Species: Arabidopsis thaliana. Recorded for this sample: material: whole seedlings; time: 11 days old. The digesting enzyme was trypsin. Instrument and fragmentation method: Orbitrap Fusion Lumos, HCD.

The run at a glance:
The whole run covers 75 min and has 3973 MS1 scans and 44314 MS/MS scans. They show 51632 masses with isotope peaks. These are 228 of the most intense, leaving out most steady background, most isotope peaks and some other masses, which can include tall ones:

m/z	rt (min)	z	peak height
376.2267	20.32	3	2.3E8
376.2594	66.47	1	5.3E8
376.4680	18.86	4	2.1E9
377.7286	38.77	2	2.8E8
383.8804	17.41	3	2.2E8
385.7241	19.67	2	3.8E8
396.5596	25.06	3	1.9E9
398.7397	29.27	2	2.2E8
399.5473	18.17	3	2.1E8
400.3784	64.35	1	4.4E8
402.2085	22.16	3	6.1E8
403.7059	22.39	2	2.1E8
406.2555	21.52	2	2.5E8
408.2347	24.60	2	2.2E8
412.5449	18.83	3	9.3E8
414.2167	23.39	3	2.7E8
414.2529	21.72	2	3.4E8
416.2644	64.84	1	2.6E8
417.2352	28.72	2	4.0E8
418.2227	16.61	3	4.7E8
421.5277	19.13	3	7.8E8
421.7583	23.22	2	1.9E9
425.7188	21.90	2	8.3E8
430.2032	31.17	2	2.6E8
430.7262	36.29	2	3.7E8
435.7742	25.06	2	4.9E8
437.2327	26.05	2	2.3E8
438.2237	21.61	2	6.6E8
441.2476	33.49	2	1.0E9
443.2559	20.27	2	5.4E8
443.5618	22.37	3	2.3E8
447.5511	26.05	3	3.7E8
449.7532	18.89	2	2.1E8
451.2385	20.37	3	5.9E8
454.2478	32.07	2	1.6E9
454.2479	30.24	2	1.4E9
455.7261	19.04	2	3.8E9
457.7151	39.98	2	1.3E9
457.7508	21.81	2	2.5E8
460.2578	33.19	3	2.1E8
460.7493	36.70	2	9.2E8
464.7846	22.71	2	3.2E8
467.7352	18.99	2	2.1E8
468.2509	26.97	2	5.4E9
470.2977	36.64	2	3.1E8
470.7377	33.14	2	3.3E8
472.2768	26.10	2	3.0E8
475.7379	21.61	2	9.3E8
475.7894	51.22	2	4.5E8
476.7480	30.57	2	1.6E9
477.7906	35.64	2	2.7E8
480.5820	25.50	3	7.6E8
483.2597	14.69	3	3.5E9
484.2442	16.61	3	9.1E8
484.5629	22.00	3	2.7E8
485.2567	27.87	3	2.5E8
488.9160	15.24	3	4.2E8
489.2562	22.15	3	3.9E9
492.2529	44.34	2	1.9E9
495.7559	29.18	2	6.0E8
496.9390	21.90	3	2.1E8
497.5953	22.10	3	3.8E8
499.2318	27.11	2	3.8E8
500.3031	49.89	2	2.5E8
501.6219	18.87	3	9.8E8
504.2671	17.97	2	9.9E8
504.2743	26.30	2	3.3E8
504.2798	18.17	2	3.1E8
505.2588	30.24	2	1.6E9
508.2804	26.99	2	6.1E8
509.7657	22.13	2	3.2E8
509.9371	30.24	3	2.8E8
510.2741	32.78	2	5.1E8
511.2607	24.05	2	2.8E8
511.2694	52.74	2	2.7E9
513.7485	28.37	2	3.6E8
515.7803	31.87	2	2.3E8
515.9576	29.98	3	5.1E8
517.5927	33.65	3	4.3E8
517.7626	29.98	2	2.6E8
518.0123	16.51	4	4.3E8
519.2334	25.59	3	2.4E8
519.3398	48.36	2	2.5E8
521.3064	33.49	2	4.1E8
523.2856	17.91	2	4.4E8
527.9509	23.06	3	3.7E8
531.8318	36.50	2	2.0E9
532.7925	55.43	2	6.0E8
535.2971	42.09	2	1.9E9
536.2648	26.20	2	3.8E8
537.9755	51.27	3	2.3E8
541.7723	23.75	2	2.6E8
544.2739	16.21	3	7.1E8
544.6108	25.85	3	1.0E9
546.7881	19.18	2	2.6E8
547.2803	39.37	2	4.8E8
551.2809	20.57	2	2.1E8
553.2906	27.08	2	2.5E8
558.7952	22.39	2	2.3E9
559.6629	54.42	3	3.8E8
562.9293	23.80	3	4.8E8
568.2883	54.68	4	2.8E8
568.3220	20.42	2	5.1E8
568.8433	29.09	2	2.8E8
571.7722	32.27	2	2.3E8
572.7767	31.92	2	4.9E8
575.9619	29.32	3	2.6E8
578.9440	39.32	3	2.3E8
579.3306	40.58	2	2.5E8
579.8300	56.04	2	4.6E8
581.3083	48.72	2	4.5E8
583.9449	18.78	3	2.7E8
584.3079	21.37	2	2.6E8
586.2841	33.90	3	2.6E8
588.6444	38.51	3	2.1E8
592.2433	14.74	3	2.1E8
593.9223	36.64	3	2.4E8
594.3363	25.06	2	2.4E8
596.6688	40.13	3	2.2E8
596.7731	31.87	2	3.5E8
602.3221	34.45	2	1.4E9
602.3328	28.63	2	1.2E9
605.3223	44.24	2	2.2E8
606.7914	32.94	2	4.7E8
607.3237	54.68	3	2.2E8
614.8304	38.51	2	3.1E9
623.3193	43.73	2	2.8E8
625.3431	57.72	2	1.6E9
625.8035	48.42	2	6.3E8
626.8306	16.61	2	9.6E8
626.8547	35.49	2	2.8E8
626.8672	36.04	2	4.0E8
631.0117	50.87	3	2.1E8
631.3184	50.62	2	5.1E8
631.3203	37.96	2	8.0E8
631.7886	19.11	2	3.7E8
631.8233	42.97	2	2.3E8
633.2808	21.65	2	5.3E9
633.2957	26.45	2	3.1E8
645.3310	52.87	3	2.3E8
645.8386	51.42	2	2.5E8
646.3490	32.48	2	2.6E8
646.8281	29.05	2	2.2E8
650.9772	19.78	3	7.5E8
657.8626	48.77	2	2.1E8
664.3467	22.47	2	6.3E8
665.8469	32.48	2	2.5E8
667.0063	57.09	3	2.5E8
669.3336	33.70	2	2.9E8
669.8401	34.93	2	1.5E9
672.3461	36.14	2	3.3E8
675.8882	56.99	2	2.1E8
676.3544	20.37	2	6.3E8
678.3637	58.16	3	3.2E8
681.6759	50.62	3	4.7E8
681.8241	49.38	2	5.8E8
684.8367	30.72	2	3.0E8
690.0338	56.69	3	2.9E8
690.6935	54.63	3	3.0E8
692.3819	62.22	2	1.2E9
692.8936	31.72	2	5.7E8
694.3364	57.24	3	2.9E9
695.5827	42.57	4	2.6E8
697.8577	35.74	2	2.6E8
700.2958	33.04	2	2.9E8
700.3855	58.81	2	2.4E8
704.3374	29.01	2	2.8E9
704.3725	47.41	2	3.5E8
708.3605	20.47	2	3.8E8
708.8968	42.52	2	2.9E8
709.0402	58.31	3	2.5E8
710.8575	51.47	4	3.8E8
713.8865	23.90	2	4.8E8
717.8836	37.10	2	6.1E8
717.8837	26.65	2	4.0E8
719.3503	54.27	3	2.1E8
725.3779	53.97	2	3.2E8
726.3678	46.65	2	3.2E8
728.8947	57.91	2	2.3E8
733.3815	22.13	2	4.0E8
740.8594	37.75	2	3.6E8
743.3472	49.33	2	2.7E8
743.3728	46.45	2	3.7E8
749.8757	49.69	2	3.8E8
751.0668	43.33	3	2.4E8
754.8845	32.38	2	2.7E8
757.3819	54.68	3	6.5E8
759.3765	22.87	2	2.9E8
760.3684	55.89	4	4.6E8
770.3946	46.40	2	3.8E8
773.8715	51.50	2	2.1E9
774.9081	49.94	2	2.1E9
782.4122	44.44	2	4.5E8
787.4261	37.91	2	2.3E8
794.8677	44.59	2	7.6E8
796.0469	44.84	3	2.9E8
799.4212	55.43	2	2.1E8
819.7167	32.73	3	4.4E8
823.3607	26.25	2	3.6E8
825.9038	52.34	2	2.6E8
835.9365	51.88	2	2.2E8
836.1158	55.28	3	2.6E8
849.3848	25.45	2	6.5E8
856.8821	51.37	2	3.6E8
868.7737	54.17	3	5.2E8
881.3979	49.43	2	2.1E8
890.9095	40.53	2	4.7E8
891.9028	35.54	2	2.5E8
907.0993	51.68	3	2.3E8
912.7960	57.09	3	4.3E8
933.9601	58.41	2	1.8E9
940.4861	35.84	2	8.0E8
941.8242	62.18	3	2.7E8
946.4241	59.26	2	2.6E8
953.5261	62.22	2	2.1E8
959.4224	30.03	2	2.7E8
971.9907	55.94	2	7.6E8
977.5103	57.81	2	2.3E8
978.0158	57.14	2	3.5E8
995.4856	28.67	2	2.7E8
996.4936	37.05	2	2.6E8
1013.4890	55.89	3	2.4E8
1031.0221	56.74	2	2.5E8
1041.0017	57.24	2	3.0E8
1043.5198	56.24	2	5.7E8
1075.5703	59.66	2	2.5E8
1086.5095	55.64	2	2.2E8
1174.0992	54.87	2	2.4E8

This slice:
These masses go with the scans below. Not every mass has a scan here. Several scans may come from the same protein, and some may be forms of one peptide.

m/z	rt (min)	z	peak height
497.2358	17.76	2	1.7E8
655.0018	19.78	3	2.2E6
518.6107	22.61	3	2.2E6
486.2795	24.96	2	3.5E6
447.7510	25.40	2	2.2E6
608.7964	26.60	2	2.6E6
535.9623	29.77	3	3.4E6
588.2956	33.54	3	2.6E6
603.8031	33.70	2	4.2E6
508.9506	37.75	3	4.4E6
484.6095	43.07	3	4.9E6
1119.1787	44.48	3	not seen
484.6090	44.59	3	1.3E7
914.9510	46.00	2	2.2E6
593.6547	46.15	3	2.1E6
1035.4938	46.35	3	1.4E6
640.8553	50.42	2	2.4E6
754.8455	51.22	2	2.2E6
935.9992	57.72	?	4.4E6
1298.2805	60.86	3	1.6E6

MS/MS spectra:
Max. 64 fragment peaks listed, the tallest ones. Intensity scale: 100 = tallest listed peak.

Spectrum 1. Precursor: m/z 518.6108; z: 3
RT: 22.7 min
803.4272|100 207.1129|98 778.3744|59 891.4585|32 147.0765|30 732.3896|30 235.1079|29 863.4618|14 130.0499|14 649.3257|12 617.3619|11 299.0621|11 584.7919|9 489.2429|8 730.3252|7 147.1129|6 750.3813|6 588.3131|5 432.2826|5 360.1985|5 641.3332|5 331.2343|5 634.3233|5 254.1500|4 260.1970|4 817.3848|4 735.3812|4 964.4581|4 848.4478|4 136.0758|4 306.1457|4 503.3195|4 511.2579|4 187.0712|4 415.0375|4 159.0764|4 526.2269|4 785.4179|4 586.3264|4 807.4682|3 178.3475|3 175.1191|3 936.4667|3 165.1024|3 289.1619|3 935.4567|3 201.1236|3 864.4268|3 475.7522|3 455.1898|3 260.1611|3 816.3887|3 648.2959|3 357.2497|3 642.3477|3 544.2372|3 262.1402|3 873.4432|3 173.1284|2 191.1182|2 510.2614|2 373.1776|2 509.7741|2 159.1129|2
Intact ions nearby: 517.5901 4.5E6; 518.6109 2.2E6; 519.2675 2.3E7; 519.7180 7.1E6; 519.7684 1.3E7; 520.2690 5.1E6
Suggested sequence: ASLLFGTHHVVEDK with an M+1 precursor
Est. probability: 70%
Other contenders: other (30%)
Labelled peaks: 147.1129 is y1 | 159.0764 is b2 | 254.1500 is b3-H2O | 262.1402 is y2 | 511.2579 is y9^2 | 584.7919 is y10^2 | 641.3332 is y11^2 | 732.3896 is y13-H2O^2

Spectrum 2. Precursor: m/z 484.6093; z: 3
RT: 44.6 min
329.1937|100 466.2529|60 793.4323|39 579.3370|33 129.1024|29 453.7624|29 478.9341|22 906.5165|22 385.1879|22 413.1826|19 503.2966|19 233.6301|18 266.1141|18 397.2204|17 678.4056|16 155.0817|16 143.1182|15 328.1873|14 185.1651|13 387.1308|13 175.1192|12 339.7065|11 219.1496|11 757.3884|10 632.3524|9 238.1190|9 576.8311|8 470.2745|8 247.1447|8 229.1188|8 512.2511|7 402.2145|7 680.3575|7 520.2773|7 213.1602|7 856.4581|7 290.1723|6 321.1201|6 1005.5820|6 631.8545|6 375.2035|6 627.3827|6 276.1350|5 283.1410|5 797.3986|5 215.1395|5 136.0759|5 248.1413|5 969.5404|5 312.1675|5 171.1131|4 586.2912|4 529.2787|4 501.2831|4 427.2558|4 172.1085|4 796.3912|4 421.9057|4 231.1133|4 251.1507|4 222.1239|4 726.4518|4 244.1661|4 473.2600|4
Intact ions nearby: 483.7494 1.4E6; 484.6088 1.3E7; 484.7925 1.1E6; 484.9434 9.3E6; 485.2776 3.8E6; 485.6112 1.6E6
Suggested sequence: [Carbamyl]-KQFVIDVLHPGR
Est. probability: 85%
Other contenders: other (15%)
Labelled peaks: 155.0817 is internal PG | 172.1085 is b1 | 175.1192 is y1 | 185.1651 is internal VI-CO | 213.1602 is internal VI | 219.1496 is internal FV-CO | 229.1188 is internal ID | 233.6301 is y4^2 | 247.1447 is internal FV | 248.1413 is internal QF-CO | 251.1507 is internal LH | 276.1350 is internal QF | 283.1410 is b2-NH3 | 290.1723 is y5^2 | 312.1675 is y3-NH3 | 328.1873 is internal VID | 329.1937 is y3 | 339.7065 is y6^2 | 375.2035 is internal QFV | 397.2204 is y7^2 | 427.2558 is internal VIDV | 453.7624 is y8^2 | 466.2529 is y4 | 478.9341 is precursor-NH3^3 | 503.2966 is y9^2 | 529.2787 is b4-NH3 | 576.8311 is y10^2 | 579.3370 is y5 | 631.8545 is y11-H2O^2 | 632.3524 is y11-NH3^2 | 678.4056 is y6 | 757.3884 is b6-NH3 | 793.4323 is y7 | 856.4581 is b7-NH3 | 906.5165 is y8 | 969.5404 is b8-NH3 | 1005.5820 is y9

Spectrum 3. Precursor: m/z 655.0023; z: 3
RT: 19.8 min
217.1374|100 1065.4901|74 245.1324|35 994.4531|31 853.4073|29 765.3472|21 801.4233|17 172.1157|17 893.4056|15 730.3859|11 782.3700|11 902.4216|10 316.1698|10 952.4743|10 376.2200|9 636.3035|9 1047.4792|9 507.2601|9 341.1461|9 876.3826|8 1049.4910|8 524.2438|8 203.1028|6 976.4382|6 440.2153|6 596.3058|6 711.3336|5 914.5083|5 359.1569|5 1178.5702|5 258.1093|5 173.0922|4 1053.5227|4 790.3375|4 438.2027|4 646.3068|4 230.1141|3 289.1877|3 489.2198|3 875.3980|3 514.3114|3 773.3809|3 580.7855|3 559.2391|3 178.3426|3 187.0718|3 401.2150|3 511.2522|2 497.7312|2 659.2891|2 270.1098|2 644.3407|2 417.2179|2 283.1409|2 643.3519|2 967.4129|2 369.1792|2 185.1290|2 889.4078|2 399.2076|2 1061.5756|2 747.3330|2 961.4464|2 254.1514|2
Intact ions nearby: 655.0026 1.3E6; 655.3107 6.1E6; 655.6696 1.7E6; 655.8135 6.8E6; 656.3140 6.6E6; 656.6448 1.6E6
Suggested sequence: KAASQSAEEFLASENRPK
Est. probability: 90%
Labelled peaks: 254.1514 is b3-NH3 | 401.2150 is y7^2 | 514.3114 is y4 | 643.3519 is y5 | 644.3407 is b7 | 730.3859 is y6 | 773.3809 is b8 | 782.3700 is b15^2 | 801.4233 is y7 | 902.4216 is b9 | 914.5083 is y8 | 1049.4910 is b10 | 1061.5756 is y9
Looks chimeric with: MIATQEEMSAAK [z=2] - 245.1324 is b2 | 289.1877 is y3 | 316.1698 is b3 | 376.2200 is y4 | 417.2179 is b4 | 507.2601 is y5 | 636.3035 is y6 | 765.3472 is y7 | 893.4056 is y8 | 994.4531 is y9 | 1065.4901 is y10 | 1178.5702 is y11

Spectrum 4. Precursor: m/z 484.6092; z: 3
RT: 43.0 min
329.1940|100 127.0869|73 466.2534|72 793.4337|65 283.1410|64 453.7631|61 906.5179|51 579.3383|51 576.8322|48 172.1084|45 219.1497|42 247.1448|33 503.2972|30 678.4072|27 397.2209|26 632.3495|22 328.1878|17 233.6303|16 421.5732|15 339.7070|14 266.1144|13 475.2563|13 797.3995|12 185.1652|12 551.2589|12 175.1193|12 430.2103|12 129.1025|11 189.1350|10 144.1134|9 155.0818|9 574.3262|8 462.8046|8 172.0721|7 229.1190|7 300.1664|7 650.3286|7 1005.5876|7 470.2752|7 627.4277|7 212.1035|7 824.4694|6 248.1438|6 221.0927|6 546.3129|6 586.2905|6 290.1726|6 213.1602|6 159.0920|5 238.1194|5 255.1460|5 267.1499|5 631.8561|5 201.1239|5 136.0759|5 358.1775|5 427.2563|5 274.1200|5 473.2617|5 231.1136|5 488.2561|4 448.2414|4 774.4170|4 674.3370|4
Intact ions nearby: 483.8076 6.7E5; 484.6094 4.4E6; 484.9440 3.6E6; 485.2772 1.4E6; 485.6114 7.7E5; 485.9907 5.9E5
The same precursor as scan 2, but 2 min earlier. Shared peaks include that scan's y6^2, y7, y7^2, y8, y8^2, y9, y9^2 and y10^2.
Suggested sequence: [Carbamyl]-KQFVIDVLHPGR
Est. probability: 85%
Other contenders: other (15%)
Labelled peaks: 127.0869 is internal PG-CO | 144.1134 is a1 | 155.0818 is internal PG | 172.1084 is b1 | 175.1193 is y1 | 185.1652 is internal VI-CO | 201.1239 is internal ID-CO | 213.1602 is internal VI | 219.1497 is internal FV-CO | 229.1190 is internal ID | 233.6303 is y4^2 | 247.1448 is internal FV | 283.1410 is b2-NH3 | 290.1726 is y5^2 | 300.1664 is b2 | 328.1878 is internal VID | 329.1940 is y3 | 339.7070 is y6^2 | 397.2209 is y7^2 | 427.2563 is internal VIDV | 430.2103 is b3-NH3 | 448.2414 is y4-H2O | 453.7631 is y8^2 | 466.2534 is y4 | 475.2563 is internal FVID | 503.2972 is y9^2 | 576.8322 is y10^2 | 579.3383 is y5 | 631.8561 is y11-H2O^2 | 632.3495 is y11-NH3^2 | 678.4072 is y6 | 774.4170 is b6 | 793.4337 is y7 | 906.5179 is y8 | 1005.5876 is y9

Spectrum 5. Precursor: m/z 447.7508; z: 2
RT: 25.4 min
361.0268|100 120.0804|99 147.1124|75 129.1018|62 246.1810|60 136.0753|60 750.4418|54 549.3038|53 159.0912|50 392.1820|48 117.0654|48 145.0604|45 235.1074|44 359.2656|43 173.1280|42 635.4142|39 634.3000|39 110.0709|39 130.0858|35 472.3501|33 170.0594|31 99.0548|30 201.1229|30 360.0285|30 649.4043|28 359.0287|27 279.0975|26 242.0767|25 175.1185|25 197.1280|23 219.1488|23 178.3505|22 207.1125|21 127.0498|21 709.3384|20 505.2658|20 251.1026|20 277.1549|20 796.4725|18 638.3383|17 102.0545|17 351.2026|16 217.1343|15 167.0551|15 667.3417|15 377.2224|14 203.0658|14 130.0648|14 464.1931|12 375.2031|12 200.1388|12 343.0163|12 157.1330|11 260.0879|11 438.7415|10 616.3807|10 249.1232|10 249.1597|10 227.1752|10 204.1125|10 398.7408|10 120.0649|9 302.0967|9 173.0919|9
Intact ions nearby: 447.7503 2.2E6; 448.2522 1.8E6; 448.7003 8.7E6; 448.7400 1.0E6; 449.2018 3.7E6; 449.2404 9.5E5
Suggested sequence: GSDYIIVK
Est. probability: 99%
Labelled peaks: 117.0654 is a2 | 127.0498 is b2-H2O | 129.1018 is y1-H2O | 130.0858 is y1-NH3 | 136.0753 is Imm-Y | 145.0604 is b2 | 147.1124 is y1 | 242.0767 is b3-H2O | 246.1810 is y2 | 260.0879 is b3 | 359.2656 is y3 | 392.1820 is internal DYI | 438.7415 is precursor-H2O^2 | 472.3501 is y4 | 505.2658 is internal DYII | 635.4142 is y5 | 750.4418 is y6

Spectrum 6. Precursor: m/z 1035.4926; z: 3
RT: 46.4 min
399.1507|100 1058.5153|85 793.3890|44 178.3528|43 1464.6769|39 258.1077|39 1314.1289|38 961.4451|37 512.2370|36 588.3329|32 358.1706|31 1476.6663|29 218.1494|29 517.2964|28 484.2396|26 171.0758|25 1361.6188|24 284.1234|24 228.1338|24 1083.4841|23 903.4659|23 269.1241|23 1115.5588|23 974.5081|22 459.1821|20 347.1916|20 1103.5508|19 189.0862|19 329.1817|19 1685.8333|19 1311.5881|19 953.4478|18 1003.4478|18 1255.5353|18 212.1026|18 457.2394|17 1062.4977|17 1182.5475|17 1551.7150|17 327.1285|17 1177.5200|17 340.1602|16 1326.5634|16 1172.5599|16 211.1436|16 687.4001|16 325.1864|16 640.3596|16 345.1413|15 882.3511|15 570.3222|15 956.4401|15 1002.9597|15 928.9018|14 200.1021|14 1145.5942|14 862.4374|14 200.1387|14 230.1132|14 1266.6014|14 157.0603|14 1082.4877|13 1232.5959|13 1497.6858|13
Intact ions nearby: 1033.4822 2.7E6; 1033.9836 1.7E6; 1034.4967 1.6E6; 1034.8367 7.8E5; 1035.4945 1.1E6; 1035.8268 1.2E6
Suggested sequence: STSSNPADDIPLTEAKDEEEASEVAGLEAK with an M+1 precursor
Est. probability: 99%
Labelled peaks: 171.0758 is b2-H2O | 189.0862 is b2 | 200.1387 is y2-H2O | 218.1494 is y2 | 228.1338 is internal VAG | 258.1077 is b3-H2O | 284.1234 is internal PAD | 329.1817 is y3-H2O | 345.1413 is b4-H2O | 347.1916 is y3 | 399.1507 is internal PADD | 459.1821 is b5-H2O | 512.2370 is internal PADDI | 517.2964 is y5 | 570.3222 is y6-H2O | 588.3329 is y6 | 640.3596 is internal PLTEAK | 687.4001 is y7 | 953.4478 is y18^2 | 974.5081 is y10 | 1058.5153 is y20^2 | 1103.5508 is y11 | 1172.5599 is y22^2 | 1232.5959 is y12 | 1314.1289 is y25^2 | 1476.6663 is y14

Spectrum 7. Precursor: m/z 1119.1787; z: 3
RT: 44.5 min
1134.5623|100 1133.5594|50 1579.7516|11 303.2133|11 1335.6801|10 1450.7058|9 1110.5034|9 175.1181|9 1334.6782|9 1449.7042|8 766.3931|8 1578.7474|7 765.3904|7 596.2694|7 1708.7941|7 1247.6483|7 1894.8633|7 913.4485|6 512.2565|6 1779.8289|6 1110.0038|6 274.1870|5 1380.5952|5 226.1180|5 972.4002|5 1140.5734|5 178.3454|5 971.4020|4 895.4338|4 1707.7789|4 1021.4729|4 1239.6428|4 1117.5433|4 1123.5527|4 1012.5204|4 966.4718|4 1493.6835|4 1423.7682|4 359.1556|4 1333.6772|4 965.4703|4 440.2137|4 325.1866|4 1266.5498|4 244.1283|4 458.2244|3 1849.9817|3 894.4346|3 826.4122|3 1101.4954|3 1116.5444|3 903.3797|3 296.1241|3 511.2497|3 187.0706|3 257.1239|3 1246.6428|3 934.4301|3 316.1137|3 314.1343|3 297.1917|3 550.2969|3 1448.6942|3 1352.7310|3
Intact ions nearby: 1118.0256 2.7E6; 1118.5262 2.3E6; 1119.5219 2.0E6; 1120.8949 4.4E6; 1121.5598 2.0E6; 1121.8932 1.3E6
Suggested sequence: SSMGESESTDETYTPESIALVQVSGTGVHNNK with an M+1 precursor
Est. probability: 90%
Labelled peaks: 244.1283 is y2-NH3 | 512.2565 is y4 | 826.4122 is y8 | 895.4338 is y9-H2O | 913.4485 is y9 | 1012.5204 is y10 | 1123.5527 is y11-NH3 | 1140.5734 is y11 | 1239.6428 is y12 | 1352.7310 is y13 | 1423.7682 is y14 | 1849.9817 is y18

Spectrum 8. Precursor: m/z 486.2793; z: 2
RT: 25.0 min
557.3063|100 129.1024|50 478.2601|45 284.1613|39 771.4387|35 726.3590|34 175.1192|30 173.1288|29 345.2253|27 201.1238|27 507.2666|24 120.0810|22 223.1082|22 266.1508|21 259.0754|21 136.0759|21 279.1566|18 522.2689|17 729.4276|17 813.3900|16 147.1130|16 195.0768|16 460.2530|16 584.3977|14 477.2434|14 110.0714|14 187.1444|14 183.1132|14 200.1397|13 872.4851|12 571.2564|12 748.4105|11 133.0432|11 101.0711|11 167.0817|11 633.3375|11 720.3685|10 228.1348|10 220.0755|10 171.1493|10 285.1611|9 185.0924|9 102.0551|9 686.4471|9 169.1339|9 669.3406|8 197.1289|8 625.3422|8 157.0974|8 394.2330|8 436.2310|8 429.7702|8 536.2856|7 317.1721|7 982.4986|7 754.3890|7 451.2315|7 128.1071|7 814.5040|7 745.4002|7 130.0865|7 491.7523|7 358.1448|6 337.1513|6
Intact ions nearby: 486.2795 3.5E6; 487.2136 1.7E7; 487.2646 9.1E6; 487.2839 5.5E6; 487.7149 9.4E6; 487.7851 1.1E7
Suggested sequence: unassigned

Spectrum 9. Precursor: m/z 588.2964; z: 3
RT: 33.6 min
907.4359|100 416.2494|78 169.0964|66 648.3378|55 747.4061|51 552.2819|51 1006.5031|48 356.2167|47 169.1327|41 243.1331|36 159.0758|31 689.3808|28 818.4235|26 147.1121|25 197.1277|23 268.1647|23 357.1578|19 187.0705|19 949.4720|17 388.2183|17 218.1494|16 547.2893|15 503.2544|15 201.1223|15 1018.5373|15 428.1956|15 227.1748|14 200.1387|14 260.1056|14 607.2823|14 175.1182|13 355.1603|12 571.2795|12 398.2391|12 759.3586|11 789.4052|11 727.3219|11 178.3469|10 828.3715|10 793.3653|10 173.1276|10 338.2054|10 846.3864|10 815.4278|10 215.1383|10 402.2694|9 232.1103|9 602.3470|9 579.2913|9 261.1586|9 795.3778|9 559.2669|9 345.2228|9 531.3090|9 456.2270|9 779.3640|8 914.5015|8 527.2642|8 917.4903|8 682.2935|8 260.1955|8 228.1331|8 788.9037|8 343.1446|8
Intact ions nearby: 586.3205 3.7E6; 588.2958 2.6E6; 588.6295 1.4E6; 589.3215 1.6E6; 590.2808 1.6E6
Suggested sequence: DATDDKVTVESAEAALK
Est. probability: 99%
Labelled peaks: 147.1121 is y1 | 159.0758 is a2 | 187.0705 is b2 | 260.1955 is y2 | 402.2694 is y4 | 531.3090 is y5 | 602.3470 is y6 | 689.3808 is y7 | 727.3219 is b7-H2O | 788.9037 is y15^2 | 789.4052 is y15^2+i | 818.4235 is y8 | 828.3715 is b8-H2O | 846.3864 is b8 | 917.4903 is y9 | 1018.5373 is y10

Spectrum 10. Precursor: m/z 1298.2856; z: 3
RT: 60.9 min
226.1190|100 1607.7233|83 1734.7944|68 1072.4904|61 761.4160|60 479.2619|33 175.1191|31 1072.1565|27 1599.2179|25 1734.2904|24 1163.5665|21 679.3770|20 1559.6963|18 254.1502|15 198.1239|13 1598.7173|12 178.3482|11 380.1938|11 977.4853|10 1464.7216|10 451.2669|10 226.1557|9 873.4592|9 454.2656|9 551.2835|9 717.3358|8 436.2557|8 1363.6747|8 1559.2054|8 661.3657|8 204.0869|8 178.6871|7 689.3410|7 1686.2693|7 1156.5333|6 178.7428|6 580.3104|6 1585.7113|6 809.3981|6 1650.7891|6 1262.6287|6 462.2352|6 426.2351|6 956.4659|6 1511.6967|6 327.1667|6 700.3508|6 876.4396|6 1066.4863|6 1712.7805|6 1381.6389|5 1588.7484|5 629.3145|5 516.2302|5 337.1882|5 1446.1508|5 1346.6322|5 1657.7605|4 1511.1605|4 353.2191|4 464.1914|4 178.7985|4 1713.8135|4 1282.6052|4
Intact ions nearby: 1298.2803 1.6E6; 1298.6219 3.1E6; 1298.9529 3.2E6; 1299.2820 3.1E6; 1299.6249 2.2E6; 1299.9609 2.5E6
Suggested sequence: none found

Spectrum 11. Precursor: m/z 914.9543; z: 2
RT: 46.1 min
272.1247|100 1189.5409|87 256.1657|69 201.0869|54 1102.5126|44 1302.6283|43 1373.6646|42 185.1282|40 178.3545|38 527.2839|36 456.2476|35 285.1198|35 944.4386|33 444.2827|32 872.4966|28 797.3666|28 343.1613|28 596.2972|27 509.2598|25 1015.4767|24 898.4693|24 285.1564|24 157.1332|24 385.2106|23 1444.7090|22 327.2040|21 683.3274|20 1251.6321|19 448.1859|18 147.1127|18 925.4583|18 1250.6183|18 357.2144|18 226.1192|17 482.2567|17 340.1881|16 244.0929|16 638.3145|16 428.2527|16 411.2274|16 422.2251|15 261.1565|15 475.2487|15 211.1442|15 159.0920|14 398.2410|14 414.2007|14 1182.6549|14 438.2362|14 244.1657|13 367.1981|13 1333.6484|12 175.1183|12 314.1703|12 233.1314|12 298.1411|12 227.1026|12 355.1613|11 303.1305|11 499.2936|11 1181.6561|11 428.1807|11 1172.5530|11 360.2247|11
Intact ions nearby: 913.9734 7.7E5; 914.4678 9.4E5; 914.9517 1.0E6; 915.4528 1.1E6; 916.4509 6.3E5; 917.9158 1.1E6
Suggested sequence: AEALAALSSAFNSSSSSTK
Est. probability: 99%
Labelled peaks: 147.1127 is y1 | 157.1332 is internal AL-CO | 185.1282 is internal AL | 201.0869 is b2 | 256.1657 is internal ALA | 272.1247 is b3 | 314.1703 is internal EAL | 327.2040 is internal ALAA | 357.2144 is a4 | 367.1981 is b4-H2O | 385.2106 is b4 | 422.2251 is y4 | 428.2527 is a5 | 438.2362 is b5-H2O | 456.2476 is b5 | 499.2936 is a6 | 509.2598 is y5 | 527.2839 is b6 | 596.2972 is y6 | 683.3274 is y7 | 797.3666 is y8 | 944.4386 is y9 | 1015.4767 is y10 | 1102.5126 is y11 | 1189.5409 is y12 | 1302.6283 is y13 | 1373.6646 is y14 | 1444.7090 is y15

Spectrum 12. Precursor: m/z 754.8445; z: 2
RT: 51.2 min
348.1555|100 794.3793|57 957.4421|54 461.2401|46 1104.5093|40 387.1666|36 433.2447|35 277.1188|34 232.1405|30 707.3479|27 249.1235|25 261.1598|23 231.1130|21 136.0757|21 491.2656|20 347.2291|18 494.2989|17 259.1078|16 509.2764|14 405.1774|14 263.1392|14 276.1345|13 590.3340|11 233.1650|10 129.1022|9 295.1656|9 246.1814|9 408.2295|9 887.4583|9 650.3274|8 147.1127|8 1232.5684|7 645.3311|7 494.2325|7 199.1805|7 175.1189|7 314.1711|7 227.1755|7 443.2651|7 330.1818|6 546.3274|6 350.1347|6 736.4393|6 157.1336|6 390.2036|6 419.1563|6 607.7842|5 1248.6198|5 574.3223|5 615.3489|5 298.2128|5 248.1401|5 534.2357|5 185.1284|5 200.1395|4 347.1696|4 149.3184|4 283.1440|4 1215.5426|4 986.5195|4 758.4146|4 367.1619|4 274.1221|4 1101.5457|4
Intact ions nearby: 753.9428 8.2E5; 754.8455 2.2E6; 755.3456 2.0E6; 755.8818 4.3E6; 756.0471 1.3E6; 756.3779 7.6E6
Suggested sequence: EFQFYSGGVFDGR
Est. probability: 99%
Labelled peaks: 136.0757 is Imm-Y | 175.1189 is y1 | 232.1405 is y2 | 248.1401 is internal FQ-CO | 249.1235 is a2 | 259.1078 is b2-H2O | 276.1345 is internal FQ | 277.1188 is b2 | 347.1696 is y3 | 387.1666 is b3-H2O | 405.1774 is b3 | 494.2325 is y4 | 534.2357 is b4-H2O | 607.7842 is y11-H2O^2 | 650.3274 is y6 | 707.3479 is y7 | 794.3793 is y8 | 957.4421 is y9 | 1104.5093 is y10 | 1215.5426 is y11-NH3 | 1232.5684 is y11

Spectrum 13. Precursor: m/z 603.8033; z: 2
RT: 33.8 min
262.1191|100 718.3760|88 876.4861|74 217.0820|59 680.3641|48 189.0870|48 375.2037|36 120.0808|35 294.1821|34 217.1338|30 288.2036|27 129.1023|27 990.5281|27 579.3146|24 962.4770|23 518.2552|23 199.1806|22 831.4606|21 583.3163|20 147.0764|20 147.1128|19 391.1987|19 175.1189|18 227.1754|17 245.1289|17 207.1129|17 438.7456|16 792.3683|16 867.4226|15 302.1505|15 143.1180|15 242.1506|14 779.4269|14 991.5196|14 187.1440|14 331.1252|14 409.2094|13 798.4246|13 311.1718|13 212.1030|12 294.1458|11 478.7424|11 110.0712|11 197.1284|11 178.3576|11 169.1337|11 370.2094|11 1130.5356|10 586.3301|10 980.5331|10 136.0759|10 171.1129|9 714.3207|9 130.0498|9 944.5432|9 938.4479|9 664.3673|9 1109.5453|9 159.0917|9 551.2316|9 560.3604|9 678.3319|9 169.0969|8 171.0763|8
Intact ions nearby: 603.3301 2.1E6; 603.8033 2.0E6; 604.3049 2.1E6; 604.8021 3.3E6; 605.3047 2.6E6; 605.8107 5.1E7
Suggested sequence: SENPVTGIDFK
Est. probability: 99%
Labelled peaks: 120.0808 is Imm-F | 129.1023 is y1-H2O | 147.1128 is y1 | 189.0870 is a2 | 217.0820 is b2 | 294.1821 is y2 | 311.1718 is internal NPV | 331.1252 is b3 | 391.1987 is y3-H2O | 409.2094 is y3 | 438.7456 is y8^2 | 579.3146 is y5 | 680.3641 is y6 | 779.4269 is y7 | 876.4861 is y8 | 990.5281 is y9

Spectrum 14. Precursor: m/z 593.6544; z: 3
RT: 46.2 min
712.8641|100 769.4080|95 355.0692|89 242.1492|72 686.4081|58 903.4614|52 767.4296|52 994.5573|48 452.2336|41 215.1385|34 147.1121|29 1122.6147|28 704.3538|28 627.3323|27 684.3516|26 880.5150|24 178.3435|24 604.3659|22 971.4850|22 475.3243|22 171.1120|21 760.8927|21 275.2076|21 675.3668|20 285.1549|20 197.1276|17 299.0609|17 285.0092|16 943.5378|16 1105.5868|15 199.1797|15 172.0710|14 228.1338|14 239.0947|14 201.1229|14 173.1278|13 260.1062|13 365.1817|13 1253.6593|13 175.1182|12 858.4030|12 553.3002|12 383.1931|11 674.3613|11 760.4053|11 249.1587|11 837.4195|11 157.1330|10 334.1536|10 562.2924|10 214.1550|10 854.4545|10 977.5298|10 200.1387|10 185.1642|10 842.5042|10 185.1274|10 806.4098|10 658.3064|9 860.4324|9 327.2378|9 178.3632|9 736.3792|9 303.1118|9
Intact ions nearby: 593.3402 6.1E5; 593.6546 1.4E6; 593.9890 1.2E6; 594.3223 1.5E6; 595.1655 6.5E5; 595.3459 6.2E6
Suggested sequence: AGILGNMQNLYETVKK
Est. probability: 99%
Labelled peaks: 147.1121 is y1 | 171.1120 is internal GI | 172.0710 is internal GN | 173.1278 is internal TV-CO | 200.1387 is internal NL-CO | 201.1229 is internal TV | 214.1550 is a3 | 228.1338 is internal NL | 242.1492 is b3 | 260.1062 is internal MQ | 275.2076 is y2 | 285.1549 is internal LGN | 303.1118 is internal GNM | 475.3243 is y4 | 553.3002 is y9-NH3^2 | 604.3659 is y5 | 627.3323 is y10^2 | 684.3516 is y11^2 | 704.3538 is y12-NH3^2 | 712.8641 is y12^2 | 760.4053 is y13-H2O^2 | 760.8927 is y13-NH3^2 | 767.4296 is y6 | 769.4080 is y13^2 | 854.4545 is y15^2 | 880.5150 is y7 | 977.5298 is y8-NH3 | 994.5573 is y8 | 1105.5868 is y9-NH3 | 1122.6147 is y9 | 1253.6593 is y10

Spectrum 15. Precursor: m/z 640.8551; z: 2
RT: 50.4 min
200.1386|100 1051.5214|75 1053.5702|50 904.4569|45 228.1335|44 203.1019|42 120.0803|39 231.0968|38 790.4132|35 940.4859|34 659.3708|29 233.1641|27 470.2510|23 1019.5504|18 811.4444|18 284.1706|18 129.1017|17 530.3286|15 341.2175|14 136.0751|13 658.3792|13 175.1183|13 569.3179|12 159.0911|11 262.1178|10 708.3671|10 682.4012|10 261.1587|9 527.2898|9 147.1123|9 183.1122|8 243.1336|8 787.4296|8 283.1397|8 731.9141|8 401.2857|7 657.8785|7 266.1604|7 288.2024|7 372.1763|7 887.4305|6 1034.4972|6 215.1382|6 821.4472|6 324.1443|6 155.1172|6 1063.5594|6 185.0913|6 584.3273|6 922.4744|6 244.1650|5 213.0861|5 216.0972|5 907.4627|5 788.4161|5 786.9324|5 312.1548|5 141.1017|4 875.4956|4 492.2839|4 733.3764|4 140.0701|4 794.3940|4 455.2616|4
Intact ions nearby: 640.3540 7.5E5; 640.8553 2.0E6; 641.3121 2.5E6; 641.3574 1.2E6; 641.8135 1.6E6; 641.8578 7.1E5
Suggested sequence: NILEEIVWHK
Est. probability: 99%
Labelled peaks: 129.1017 is y1-H2O | 147.1123 is y1 | 159.0911 is Imm-W | 200.1386 is a2 | 228.1335 is b2 | 266.1604 is y2-H2O | 284.1706 is y2 | 341.2175 is b3 | 372.1763 is internal LEE | 470.2510 is y3 | 527.2898 is y8^2 | 569.3179 is y4 | 682.4012 is y5 | 922.4744 is y7-H2O | 940.4859 is y7 | 1053.5702 is y8
Looks chimeric with: TEFNMEEILR [z=2] - 175.1183 is y1 | 231.0968 is b2 | 288.2024 is y2 | 401.2857 is y3 | 530.3286 is y4 | 659.3708 is y5 | 790.4132 is y6 | 904.4569 is y7 | 1051.5214 is y8

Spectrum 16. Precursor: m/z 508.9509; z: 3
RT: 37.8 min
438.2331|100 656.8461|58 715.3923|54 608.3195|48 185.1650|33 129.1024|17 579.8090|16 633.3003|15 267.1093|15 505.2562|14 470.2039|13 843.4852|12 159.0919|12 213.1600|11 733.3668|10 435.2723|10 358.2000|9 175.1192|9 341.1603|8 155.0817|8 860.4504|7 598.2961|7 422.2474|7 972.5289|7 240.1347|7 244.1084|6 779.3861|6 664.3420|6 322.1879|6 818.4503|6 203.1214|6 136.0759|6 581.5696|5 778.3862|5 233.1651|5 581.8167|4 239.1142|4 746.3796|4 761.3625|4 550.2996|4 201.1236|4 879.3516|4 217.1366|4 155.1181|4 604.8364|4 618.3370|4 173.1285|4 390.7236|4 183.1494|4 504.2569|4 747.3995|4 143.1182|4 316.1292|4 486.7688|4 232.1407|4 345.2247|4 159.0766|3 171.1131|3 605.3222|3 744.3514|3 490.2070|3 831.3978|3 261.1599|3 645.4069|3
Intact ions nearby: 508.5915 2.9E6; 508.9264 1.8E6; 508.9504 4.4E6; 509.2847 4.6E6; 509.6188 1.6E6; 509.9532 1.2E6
Suggested sequence: LVPGWEKPIC[Carbamidomethyl]IGR
Est. probability: 99%
Labelled peaks: 143.1182 is internal IG-CO | 155.0817 is internal PG | 159.0919 is Imm-W | 171.1131 is internal IG | 175.1192 is y1 | 185.1650 is a2 | 213.1600 is b2 | 232.1407 is y2 | 244.1084 is internal GW | 316.1292 is internal WE | 341.1603 is internal PGW | 345.2247 is y3 | 358.2000 is y6^2 | 422.2474 is y7^2 | 438.2331 is y11^3 | 470.2039 is internal PGWE | 486.7688 is y8^2 | 505.2562 is y4 | 579.8090 is y9^2 | 598.2961 is internal PGWEK | 608.3195 is y10^2 | 618.3370 is y5 | 656.8461 is y11^2 | 664.3420 is b6-H2O | 715.3923 is y6 | 843.4852 is y7 | 972.5289 is y8

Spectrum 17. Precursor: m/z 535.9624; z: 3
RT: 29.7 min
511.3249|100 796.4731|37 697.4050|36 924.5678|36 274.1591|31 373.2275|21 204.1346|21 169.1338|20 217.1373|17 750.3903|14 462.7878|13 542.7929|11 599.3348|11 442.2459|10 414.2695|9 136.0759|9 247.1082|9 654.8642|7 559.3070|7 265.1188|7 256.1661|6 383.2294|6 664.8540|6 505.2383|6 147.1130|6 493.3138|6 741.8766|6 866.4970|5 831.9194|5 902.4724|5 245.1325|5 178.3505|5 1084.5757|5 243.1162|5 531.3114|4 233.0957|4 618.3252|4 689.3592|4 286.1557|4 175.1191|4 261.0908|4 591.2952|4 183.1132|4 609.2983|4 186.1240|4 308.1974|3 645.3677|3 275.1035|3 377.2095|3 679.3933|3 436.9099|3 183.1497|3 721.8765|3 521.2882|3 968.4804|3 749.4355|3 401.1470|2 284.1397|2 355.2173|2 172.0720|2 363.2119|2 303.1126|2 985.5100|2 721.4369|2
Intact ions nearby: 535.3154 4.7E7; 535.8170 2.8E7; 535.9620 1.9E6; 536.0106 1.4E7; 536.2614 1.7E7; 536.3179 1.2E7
Suggested sequence: ALAHQPLSVAIDASGR
Est. probability: 90%
Labelled peaks: 175.1191 is y1 | 256.1661 is b3 | 505.2383 is y5 | 521.2882 is b5 | 689.3592 is y7

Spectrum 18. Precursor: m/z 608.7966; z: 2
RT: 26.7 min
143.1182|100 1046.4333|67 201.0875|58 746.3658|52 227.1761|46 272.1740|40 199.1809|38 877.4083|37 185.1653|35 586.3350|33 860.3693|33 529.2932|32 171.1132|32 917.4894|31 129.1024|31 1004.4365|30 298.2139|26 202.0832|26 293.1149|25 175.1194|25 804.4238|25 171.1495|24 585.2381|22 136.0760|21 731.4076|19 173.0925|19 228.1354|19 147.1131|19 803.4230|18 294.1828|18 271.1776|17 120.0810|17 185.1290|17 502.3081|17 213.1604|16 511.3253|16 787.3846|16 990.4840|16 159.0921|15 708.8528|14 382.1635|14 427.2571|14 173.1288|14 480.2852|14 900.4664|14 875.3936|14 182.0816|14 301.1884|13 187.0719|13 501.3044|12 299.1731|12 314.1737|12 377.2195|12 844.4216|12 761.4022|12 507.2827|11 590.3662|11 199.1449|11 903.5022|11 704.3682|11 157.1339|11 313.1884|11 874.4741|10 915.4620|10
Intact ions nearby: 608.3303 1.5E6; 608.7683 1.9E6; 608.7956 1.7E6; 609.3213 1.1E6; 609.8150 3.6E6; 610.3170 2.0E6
Suggested sequence: EPIMC[Carbamidomethyl]SNIPR
Est. probability: 99%
Labelled peaks: 175.1194 is y1 | 272.1740 is y2 | 586.3350 is y5 | 746.3658 is y6 | 877.4083 is y7 | 990.4840 is y8

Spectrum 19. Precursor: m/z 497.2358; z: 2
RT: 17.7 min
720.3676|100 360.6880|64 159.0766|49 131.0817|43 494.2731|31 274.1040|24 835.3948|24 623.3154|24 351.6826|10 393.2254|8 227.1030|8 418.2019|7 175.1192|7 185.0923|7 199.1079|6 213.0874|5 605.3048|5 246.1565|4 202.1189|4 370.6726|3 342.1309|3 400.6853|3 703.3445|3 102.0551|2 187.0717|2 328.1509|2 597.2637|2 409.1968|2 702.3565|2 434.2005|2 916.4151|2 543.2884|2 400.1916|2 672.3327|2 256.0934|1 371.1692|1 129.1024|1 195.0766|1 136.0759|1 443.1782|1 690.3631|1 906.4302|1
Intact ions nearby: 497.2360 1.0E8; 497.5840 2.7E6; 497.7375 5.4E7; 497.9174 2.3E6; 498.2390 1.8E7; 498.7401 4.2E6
Suggested sequence: unknown

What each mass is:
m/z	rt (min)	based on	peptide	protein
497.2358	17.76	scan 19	unassigned	-
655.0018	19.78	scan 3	KAASQSAEEFLASENRPK	VLN2
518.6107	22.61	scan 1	ASLLFGTHHVVEDK with an M+1 precursor (uncertain)	VLN2, if the peptide is right
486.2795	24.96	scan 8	unassigned	-
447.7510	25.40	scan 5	GSDYIIVK	XCP2
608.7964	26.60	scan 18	EPIMC[Carbamidomethyl]SNIPR	At5g14590
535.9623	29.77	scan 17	ALAHQPLSVAIDASGR	XCP2
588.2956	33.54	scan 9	DATDDKVTVESAEAALK	At5g14590
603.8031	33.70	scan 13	SENPVTGIDFK	VLN2
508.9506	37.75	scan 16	LVPGWEKPIC[Carbamidomethyl]IGR	At5g14590
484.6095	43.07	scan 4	[Carbamyl]-KQFVIDVLHPGR	RPS24A (or a close relative)
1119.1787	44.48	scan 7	SSMGESESTDETYTPESIALVQVSGTGVHNNK with an M+1 precursor	VLN2
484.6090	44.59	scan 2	[Carbamyl]-KQFVIDVLHPGR	RPS24A (or a close relative)
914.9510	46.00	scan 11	AEALAALSSAFNSSSSSTK	VLN2
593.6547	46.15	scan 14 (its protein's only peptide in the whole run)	AGILGNMQNLYETVKK	At4g30620 (rests on one peptide)
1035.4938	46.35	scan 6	STSSNPADDIPLTEAKDEEEASEVAGLEAK with an M+1 precursor	VLN2
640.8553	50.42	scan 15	NILEEIVWHK	indole-3-glycerol-phosphate synthase (A0A7G2FGM4)
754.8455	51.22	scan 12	EFQFYSGGVFDGR	XCP2
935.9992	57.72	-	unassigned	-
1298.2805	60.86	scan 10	unassigned	-

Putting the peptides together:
- Scans 3, 6, 7, 11 and 13: 5 peptides of Villin-2 (VLN2, O81644). These scans cover residues 302-319, 501-532, 794-812, 855-884 and 926-936 of its 976 residues. Scan 1 may belong here too.
- Scans 5, 12 and 17: 3 peptides of Cysteine protease XCP2 (XCP2, Q9LM66). These scans cover residues 263-291 and 310-317 of its 356 residues.
- Scans 9, 16 and 18: 3 peptides of Isocitrate dehydrogenase [NADP], chloroplastic/mitochondrial (At5g14590, Q8LPJ5). These scans cover residues 122-138 and 182-204 of its 485 residues.